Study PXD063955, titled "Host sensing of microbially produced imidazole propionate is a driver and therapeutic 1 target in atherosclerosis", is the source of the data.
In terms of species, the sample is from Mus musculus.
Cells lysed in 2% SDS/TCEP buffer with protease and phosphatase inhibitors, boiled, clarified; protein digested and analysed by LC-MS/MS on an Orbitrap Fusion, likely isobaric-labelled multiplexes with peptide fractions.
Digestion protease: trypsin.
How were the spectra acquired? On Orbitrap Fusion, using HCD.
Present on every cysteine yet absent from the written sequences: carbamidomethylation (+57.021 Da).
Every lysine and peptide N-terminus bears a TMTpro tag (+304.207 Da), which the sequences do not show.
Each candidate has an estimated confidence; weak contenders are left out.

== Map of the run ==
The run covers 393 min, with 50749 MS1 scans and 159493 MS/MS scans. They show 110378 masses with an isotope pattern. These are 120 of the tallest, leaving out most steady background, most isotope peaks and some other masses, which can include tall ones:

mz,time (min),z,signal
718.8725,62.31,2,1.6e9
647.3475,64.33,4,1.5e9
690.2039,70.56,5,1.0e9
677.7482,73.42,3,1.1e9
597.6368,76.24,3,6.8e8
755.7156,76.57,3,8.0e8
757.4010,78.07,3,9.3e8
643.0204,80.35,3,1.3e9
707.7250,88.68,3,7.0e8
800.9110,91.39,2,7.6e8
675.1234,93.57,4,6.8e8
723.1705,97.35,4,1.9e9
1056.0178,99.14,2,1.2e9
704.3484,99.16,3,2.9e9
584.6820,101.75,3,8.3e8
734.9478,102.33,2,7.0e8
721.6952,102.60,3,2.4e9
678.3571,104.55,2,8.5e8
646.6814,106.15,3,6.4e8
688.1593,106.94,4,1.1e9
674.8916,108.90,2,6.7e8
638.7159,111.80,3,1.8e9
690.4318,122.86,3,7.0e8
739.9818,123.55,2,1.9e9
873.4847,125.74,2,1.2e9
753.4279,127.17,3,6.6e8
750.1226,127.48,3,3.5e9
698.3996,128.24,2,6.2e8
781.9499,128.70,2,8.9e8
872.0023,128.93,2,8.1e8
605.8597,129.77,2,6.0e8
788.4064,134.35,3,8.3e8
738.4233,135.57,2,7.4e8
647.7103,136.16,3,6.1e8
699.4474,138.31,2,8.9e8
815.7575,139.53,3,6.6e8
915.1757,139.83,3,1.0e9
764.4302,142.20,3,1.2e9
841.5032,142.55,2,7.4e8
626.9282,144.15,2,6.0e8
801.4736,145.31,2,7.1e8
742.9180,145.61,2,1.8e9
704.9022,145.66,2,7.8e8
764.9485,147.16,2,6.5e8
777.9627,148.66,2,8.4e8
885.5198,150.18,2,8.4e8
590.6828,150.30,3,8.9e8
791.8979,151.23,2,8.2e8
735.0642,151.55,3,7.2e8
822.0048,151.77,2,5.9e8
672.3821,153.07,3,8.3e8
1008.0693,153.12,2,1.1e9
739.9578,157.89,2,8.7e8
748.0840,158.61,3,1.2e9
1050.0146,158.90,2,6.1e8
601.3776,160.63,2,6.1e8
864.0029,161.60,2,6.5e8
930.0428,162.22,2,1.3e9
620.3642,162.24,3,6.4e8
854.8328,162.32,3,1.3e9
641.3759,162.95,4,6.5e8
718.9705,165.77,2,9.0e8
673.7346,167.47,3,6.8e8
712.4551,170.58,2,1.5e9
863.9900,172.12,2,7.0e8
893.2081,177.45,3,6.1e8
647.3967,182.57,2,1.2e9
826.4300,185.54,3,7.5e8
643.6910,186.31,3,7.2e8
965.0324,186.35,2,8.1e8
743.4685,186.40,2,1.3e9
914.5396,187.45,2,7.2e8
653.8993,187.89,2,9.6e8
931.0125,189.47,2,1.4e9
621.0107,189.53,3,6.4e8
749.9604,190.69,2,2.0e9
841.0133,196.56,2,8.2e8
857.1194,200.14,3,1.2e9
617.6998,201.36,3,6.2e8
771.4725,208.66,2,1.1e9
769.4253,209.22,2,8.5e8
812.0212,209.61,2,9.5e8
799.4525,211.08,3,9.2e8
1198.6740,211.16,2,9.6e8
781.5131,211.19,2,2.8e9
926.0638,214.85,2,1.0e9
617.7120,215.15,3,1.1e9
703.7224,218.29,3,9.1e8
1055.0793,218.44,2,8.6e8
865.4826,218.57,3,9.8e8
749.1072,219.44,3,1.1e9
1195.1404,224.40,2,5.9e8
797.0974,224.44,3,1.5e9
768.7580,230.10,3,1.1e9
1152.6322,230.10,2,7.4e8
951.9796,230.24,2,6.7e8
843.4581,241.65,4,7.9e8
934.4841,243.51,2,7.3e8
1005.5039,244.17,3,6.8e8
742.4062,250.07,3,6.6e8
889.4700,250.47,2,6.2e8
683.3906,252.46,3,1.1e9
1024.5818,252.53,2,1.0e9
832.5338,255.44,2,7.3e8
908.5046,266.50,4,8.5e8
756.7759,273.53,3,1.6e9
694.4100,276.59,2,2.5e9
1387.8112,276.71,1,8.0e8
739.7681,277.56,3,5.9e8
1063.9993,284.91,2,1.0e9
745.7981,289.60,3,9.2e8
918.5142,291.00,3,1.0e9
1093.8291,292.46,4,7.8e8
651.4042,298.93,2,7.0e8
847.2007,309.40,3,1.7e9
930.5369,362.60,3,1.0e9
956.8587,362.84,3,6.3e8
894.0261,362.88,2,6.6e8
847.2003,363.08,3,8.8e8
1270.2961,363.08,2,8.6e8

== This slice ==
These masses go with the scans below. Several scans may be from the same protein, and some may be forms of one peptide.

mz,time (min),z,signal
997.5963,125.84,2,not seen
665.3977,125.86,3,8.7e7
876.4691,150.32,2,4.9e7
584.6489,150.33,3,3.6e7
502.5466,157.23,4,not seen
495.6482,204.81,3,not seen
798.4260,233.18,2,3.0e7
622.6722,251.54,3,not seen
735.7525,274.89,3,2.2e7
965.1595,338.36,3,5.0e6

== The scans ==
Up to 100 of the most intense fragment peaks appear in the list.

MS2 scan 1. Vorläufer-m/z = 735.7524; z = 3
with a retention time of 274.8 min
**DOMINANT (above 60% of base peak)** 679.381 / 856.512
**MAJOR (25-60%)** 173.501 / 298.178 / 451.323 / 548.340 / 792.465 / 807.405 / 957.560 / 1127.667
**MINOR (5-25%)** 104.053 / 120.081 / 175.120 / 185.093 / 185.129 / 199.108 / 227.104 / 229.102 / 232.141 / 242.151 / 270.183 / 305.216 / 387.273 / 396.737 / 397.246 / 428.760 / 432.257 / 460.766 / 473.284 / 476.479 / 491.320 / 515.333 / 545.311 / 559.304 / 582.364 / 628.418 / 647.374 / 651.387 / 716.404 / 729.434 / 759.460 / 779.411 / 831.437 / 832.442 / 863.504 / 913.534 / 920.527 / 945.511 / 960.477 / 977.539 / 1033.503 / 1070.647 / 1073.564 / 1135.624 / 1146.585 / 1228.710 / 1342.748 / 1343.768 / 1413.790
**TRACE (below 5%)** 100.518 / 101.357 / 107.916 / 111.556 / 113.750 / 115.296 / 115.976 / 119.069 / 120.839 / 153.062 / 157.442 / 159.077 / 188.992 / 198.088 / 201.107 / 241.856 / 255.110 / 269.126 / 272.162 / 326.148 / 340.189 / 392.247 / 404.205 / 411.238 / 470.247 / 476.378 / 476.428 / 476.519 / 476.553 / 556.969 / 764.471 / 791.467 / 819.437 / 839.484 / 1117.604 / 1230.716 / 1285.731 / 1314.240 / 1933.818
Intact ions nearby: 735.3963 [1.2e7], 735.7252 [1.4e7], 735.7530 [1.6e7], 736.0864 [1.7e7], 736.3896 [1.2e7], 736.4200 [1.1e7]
Ranking:
- SVGMIAGGTGITPMLQVIR [near certain, 99%]
Source protein: NADH-cytochrome b5 reductase 3 (Cyb5r3, Q9DCN2)
Assignments: 679.381 is b4 | 856.512 is y7 | 792.465 is b5 | 957.560 is y8 | 548.340 is b3 | 1127.667 is y10 | 651.387 is a4 | 863.504 is b6 | 428.760 is y7^2 | 175.120 is y1 | 1070.647 is y9 | 628.418 is y5 | 920.527 is b7 | 104.053 is M immonium | 491.320 is b2 | 1342.748 is y13 | 515.333 is y4 | 759.460 is y6 | 977.539 is b8 | 229.102 is internal PM | 199.108 is internal TP | 1228.710 is y11 | 305.216 is tag ion | 1413.790 is y14 | 1135.624 is b10 | 185.129 is internal IA | 387.273 is y3 | 242.151 is internal LQ | 201.107 is internal PM-CO | 1117.604 is b10-H2O | 1285.731 is y12 | 839.484 is y7-NH3 | 470.247 is internal PMLQ | 764.471 is a5 | 159.077 is internal GT | 272.162 is internal TGI | 392.247 is b1
Likely also present: NLDCPELISEFMK [z=3] - 451.323 is y1 | 582.364 is y2 | 647.374 is b3 | 729.434 is y3 | 807.405 is b4 | 945.511 is y5 | 1033.503 is b6 | 1146.585 is b7

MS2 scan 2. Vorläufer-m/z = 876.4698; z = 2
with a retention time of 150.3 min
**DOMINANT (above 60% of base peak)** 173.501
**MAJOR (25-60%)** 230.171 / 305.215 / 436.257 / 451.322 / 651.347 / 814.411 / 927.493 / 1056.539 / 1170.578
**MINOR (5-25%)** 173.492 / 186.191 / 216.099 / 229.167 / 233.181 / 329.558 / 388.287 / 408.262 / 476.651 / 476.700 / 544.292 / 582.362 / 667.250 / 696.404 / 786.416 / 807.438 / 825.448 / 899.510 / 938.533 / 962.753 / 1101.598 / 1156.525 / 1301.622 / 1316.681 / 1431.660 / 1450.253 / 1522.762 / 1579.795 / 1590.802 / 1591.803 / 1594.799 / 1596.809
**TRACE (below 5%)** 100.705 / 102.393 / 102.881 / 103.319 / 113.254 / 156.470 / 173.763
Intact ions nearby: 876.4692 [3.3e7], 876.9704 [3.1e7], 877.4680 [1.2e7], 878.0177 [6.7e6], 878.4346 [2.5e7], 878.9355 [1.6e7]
Ranking:
- MSQYLENMK [near certain, 99%]
Source protein: NADH-cytochrome b5 reductase 3 (Cyb5r3, Q9DCN2)
Assignments: 436.257 is b1 | 1056.539 is b6 | 451.322 is y1 | 305.215 is tag ion | 651.347 is b3 | 927.493 is b5 | 1170.578 is b7 | 814.411 is b4 | 696.404 is y3 | 582.362 is y2 | 938.533 is y5 | 825.448 is y4 | 1316.681 is y8 | 786.416 is a4 | 1301.622 is b8 | 408.262 is a1 | 1101.598 is y6 | 807.438 is y4-H2O | 216.099 is internal SQ

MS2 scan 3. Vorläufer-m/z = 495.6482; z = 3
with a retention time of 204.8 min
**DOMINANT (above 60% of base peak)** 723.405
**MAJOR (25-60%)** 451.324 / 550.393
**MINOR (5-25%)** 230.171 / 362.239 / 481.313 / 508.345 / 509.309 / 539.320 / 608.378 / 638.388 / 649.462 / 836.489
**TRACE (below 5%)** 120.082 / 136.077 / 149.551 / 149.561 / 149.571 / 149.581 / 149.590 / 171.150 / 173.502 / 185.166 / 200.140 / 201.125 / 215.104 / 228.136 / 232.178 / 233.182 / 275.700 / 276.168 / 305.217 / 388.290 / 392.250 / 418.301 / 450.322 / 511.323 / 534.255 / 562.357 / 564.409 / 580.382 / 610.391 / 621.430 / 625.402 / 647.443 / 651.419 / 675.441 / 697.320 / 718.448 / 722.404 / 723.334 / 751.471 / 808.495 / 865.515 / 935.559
Ranking:
- GFVDLVVK [near certain, 99%]
Source protein: NADH-cytochrome b5 reductase 3 (Cyb5r3, Q9DCN2)
Assignments: 723.405 is b4 | 451.324 is y1 | 550.393 is y2 | 836.489 is b5 | 509.309 is b2 | 608.378 is b3 | 362.239 is b1 | 649.462 is y3 | 481.313 is a2 | 305.217 is tag ion | 808.495 is a5 | 562.357 is y7^2 | 120.082 is F immonium | 935.559 is b6 | 215.104 is internal VD | 580.382 is a3 | 275.700 is y2^2

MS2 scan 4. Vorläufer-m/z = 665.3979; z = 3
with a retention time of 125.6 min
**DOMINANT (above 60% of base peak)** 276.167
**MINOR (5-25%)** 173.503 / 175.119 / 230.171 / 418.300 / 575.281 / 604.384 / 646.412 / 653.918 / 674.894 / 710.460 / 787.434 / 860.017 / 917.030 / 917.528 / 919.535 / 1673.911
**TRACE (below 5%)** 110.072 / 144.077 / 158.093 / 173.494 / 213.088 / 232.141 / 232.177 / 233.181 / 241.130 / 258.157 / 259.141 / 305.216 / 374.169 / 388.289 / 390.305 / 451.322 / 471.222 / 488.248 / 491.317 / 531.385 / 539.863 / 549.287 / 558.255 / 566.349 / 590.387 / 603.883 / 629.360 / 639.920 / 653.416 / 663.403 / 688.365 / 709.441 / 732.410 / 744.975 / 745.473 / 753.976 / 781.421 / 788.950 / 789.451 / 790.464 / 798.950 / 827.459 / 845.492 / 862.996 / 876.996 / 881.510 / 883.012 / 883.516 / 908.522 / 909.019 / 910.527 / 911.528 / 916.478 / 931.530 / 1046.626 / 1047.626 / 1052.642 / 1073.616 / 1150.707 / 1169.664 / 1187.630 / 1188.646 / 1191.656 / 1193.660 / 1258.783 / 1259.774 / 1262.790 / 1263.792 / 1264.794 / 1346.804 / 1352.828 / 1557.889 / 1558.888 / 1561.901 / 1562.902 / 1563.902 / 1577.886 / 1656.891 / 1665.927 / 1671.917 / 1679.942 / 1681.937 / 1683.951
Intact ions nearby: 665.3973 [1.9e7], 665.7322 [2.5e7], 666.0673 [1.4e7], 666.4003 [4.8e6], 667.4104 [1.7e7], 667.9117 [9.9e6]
Ranking:
- LIDKEVISPDTR [near certain, 99%]
Source protein: NADH-cytochrome b5 reductase 3 (Cyb5r3, Q9DCN2)
Assignments: 276.167 is y2 | 860.017 is b10^2 | 653.918 is b6^2 | 418.300 is b1 | 604.384 is b5^2 | 646.412 is b3 | 175.119 is y1 | 710.460 is b7^2 | 674.894 is y9^2 | 575.281 is y5 | 787.434 is y7 | 753.976 is b8^2 | 305.216 is tag ion | 688.365 is y6 | 259.141 is y2-NH3 | 488.248 is y4 | 390.305 is a1 | 471.222 is y4-NH3 | 531.385 is b2 | 1558.888 is y11-H2O | 789.451 is y11^2+i | 158.093 is y1-NH3 | 732.410 is y10^2 | 788.950 is y11^2 | 258.157 is y2-H2O | 539.863 is b4^2 | 745.473 is b8-H2O^2+i | 744.975 is b8-H2O^2 | 916.478 is y8 | 213.088 is internal PD | 558.255 is y5-NH3 | 790.464 is internal IDKE | 374.169 is y3-NH3

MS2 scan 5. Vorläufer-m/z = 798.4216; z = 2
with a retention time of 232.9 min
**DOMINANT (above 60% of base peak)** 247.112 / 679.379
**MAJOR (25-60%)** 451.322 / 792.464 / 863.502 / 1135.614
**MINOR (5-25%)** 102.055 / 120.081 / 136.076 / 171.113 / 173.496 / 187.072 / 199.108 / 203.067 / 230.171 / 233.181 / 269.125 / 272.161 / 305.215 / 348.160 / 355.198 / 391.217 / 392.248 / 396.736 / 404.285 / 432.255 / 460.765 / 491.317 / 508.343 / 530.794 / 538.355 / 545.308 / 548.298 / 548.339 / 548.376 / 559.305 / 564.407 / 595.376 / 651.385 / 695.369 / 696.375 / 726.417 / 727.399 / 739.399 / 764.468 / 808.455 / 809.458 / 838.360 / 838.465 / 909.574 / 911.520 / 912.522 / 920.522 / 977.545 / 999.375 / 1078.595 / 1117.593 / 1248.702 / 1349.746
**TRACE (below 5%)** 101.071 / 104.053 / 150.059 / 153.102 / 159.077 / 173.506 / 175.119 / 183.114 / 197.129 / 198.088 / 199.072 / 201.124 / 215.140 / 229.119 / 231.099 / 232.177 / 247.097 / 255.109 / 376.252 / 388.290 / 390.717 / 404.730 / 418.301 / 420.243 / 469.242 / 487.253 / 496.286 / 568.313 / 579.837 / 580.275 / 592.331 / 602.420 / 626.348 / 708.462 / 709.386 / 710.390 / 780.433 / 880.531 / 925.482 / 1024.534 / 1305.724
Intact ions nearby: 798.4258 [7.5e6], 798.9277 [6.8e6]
Relative to scan 1, this peptide measures about 609.41 Da lighter. The peaks in common include that scan's b2, b3, b4, b5, b6, b7, b8 and b10. Moved by the same mass: that scan's y6 to 150.059 (y1 here), y7 to 247.112 (y2 here), y8 to 348.160 (y3 here).
Ranking:
- SVGMIAGGTGITPM [near certain, 99%]
Source protein: NADH-cytochrome b5 reductase 3 (Cyb5r3, Q9DCN2)
Assignments: 247.112 is y2 | 679.379 is b4 | 792.464 is b5 | 863.502 is b6 | 1135.614 is b10 | 348.160 is y3 | 920.522 is b7 | 392.248 is b1 | 548.339 is b3 | 1248.702 is b11 | 305.215 is tag ion | 977.545 is b8 | 651.385 is a4 | 491.317 is b2 | 199.108 is internal TP | 1078.595 is b9 | 272.161 is internal TGI | 171.113 is internal GI | 764.468 is a5 | 1349.746 is b12 | 1117.593 is b10-H2O | 159.077 is internal GT | 215.140 is internal IT | 150.059 is y1 | 197.129 is internal IT-H2O | 104.053 is M immonium

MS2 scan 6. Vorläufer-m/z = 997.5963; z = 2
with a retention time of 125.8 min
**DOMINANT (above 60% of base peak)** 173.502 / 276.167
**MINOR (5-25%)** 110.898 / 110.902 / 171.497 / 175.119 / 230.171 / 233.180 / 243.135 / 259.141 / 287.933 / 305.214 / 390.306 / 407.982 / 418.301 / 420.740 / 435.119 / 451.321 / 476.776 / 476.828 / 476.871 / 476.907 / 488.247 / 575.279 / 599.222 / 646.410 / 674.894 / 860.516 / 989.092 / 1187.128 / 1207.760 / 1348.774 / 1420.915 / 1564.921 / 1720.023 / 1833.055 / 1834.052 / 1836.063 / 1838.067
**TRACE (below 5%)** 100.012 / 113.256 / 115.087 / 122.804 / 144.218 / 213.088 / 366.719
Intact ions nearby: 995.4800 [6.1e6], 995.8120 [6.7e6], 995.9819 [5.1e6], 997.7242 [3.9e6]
The same neutral mass as scan 4, in a different charge state and at about the same time. The peaks in common include that scan's b1, b3, y1, y2, y4, y5 and y9^2.
Ranking:
- LIDKEVISPDTR [near certain, 99%]
Source protein: NADH-cytochrome b5 reductase 3 (Cyb5r3, Q9DCN2)
Assignments: 276.167 is y2 | 488.247 is y4 | 418.301 is b1 | 646.410 is b3 | 175.119 is y1 | 305.214 is tag ion | 575.279 is y5 | 390.306 is a1 | 674.894 is y9^2 | 1207.760 is b5 | 259.141 is y2-NH3 | 1348.774 is y9

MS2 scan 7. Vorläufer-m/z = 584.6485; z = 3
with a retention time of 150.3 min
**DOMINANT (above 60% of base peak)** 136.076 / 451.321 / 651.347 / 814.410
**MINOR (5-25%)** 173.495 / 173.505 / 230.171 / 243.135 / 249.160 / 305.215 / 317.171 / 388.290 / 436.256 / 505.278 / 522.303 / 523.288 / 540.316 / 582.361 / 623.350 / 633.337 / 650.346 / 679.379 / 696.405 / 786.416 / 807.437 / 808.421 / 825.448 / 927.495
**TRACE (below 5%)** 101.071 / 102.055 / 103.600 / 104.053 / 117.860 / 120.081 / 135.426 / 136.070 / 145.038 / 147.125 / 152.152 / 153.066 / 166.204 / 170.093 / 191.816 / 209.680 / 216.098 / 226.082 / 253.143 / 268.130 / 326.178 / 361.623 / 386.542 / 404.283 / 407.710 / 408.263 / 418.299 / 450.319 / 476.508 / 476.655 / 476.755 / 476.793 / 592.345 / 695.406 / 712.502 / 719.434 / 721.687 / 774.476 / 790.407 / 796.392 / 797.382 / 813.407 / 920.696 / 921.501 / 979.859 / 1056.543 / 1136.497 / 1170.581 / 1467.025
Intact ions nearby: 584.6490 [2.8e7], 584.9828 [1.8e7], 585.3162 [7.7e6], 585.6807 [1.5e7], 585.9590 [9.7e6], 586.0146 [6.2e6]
The same neutral mass as scan 2, at another charge and at about the same time. Recurring here: that scan's b4, b5, b6, b7, y1, y2, y3 and y4.
Ranking:
- MSQYLENMK [near certain, 99%]
Source protein: NADH-cytochrome b5 reductase 3 (Cyb5r3, Q9DCN2)
Assignments: 651.347 is b3 | 136.076 is Y immonium | 451.321 is y1 | 814.410 is b4 | 436.256 is b1 | 696.405 is y3 | 582.361 is y2 | 786.416 is a4 | 523.288 is b2 | 633.337 is b3-H2O | 825.448 is y4 | 808.421 is y4-NH3 | 305.215 is tag ion | 679.379 is y3-NH3 | 623.350 is a3 | 927.495 is b5 | 505.278 is b2-H2O | 243.135 is internal LE | 807.437 is y4-H2O | 1056.543 is b6 | 104.053 is M immonium | 797.382 is b4-NH3 | 921.501 is y5-NH3 | 796.392 is b4-H2O | 1170.581 is b7 | 408.263 is a1 | 216.098 is internal SQ | 102.055 is E immonium | 101.071 is Q immonium

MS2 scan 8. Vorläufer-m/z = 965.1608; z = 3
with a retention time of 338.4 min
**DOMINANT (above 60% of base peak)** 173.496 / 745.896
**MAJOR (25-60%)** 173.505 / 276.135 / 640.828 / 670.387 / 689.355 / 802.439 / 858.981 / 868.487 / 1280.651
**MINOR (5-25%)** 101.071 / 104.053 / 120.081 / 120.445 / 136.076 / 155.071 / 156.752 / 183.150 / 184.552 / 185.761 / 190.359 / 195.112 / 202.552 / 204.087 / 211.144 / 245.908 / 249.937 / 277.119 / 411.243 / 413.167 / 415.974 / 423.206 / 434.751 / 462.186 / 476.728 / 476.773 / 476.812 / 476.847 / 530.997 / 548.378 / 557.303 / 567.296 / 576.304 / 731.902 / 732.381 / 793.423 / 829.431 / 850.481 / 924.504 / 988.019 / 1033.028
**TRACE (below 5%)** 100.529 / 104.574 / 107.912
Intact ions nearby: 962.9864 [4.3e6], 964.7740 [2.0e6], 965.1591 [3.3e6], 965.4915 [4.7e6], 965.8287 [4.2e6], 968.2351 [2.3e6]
Ranking:
- DHLPTPGEEPLILMCGPPPMIQF [near certain, 99%]
Source protein: NADH-cytochrome b5 reductase 3 (Cyb5r3, Q9DCN2)
Assignments: 745.896 is b11^2 | 802.439 is b12^2 | 670.387 is b3 | 640.828 is b9^2 | 858.981 is b13^2 | 689.355 is b10^2 | 868.487 is b5 | 1280.651 is b9 | 276.135 is y2-H2O | 557.303 is b2 | 1033.028 is b16^2 | 732.381 is y6 | 277.119 is y2-NH3 | 829.431 is y7 | 413.167 is internal PGEE | 576.304 is b8^2 | 183.150 is internal LP-CO | 850.481 is b5-H2O | 567.296 is b8-H2O^2 | 423.206 is internal PPPM | 211.144 is internal LP | 434.751 is b5^2 | 924.504 is b14^2 | 462.186 is internal LMCG | 101.071 is Q immonium | 120.081 is F immonium | 195.112 is internal PP | 104.053 is M immonium

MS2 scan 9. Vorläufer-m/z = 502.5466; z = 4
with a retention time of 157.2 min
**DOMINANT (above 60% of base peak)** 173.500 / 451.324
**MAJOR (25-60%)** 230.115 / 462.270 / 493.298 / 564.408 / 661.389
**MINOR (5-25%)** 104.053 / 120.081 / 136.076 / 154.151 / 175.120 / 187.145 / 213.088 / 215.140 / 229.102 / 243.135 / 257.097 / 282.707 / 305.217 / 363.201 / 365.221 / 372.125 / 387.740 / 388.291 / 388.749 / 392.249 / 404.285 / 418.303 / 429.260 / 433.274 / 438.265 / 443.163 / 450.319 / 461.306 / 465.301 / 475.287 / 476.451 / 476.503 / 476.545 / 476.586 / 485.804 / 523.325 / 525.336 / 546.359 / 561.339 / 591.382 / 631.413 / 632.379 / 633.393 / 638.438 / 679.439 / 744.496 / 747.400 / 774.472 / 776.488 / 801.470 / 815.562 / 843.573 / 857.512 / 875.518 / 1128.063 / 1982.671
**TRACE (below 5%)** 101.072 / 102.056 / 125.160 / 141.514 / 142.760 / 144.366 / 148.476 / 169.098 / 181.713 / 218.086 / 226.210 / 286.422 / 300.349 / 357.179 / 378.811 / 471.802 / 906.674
Ranking:
- STPAITLENPDIK [near certain, 99%]
Source protein: NADH-cytochrome b5 reductase 3 (Cyb5r3, Q9DCN2)
Assignments: 451.324 is y1 | 661.389 is b4 | 493.298 is b2 | 564.408 is y2 | 305.217 is tag ion | 475.287 is b2-H2O | 776.488 is y4 | 774.472 is b5 | 633.393 is a4 | 388.749 is y4^2 | 679.439 is y3 | 857.512 is b6-H2O | 392.249 is b1 | 875.518 is b6 | 465.301 is a2 | 282.707 is y2^2 | 357.179 is internal LEN | 102.056 is E immonium

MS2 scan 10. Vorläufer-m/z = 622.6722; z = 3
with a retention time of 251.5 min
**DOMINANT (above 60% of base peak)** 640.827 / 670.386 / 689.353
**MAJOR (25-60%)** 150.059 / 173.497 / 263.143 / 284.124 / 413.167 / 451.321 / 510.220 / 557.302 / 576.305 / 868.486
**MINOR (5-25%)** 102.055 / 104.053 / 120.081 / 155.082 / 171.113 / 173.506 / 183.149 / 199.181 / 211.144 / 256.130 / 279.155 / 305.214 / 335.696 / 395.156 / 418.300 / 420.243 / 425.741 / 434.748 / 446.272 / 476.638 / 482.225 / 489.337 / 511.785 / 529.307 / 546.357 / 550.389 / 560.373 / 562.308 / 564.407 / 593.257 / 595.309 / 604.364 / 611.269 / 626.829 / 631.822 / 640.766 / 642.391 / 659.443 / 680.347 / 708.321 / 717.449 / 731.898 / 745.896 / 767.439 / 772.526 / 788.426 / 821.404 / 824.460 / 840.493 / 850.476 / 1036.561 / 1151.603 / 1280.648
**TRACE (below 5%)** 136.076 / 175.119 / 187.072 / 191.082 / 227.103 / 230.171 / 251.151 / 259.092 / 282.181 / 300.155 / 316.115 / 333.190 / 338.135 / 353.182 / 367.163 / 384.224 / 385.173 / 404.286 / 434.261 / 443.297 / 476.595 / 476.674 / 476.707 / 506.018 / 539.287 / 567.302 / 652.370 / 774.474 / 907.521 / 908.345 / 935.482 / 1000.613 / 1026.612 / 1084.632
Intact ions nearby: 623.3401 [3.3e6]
Compared with scan 8, the neutral mass is about 1027.47 Da lighter. The peaks in common include that scan's b3, b5, b5^2, b8^2, b9, b9^2, b10^2 and b11^2.
Ranking:
- DHLPTPGEEPLILM [near certain, 99%]
Source protein: NADH-cytochrome b5 reductase 3 (Cyb5r3, Q9DCN2)
Assignments: 640.827 is b9^2 | 670.386 is b3 | 689.353 is b10^2 | 868.486 is b5 | 576.305 is b8^2 | 557.302 is b2 | 413.167 is internal PGEE | 263.143 is y2 | 150.059 is y1 | 510.220 is internal PGEEP | 284.124 is internal PGE | 434.748 is b5^2 | 183.149 is internal LP-CO | 211.144 is internal LP | 850.476 is b5-H2O | 420.243 is b1 | 642.391 is a3 | 745.896 is b11^2 | 511.785 is b7^2 | 611.269 is internal PTPGEE | 1280.648 is b9 | 425.741 is b5-H2O^2 | 104.053 is M immonium | 631.822 is b9-H2O^2 | 335.696 is b3^2 | 840.493 is a5 | 1151.603 is b8 | 680.347 is b10-H2O^2 | 155.082 is internal PG | 279.155 is b2^2 | 102.055 is E immonium | 256.130 is internal TPG | 305.214 is tag ion | 529.307 is a2 | 482.225 is internal PTPGE | 767.439 is b4 | 227.103 is internal EP | 385.173 is internal TPGE | 316.115 is internal GEE | 539.287 is b2-H2O | 384.224 is b4^2 | 567.302 is b8-H2O^2 | 187.072 is internal GE | 353.182 is internal PTPG | 652.370 is b3-H2O | 259.092 is internal EE | 251.151 is internal HL

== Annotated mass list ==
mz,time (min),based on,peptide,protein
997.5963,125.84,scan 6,LIDKEVISPDTR,Cyb5r3
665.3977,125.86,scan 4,LIDKEVISPDTR,Cyb5r3
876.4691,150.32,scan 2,MSQYLENMK,Cyb5r3
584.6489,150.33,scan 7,MSQYLENMK,Cyb5r3
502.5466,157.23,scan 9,STPAITLENPDIK,Cyb5r3
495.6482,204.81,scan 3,GFVDLVVK,Cyb5r3
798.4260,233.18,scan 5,SVGMIAGGTGITPM,Cyb5r3
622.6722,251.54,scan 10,DHLPTPGEEPLILM,Cyb5r3
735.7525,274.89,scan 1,SVGMIAGGTGITPMLQVIR,Cyb5r3
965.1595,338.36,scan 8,DHLPTPGEEPLILMCGPPPMIQF,Cyb5r3

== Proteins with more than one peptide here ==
- Scans 1, 2, 3, 4, 5, 6, 7, 8, 9 and 10: 8 peptides of NADH-cytochrome b5 reductase 3 (Cyb5r3, Q9DCN2). These scans cover residues 30-42, 47-58, 104-111, 127-135, 174-192 and 260-282 of its 301 residues.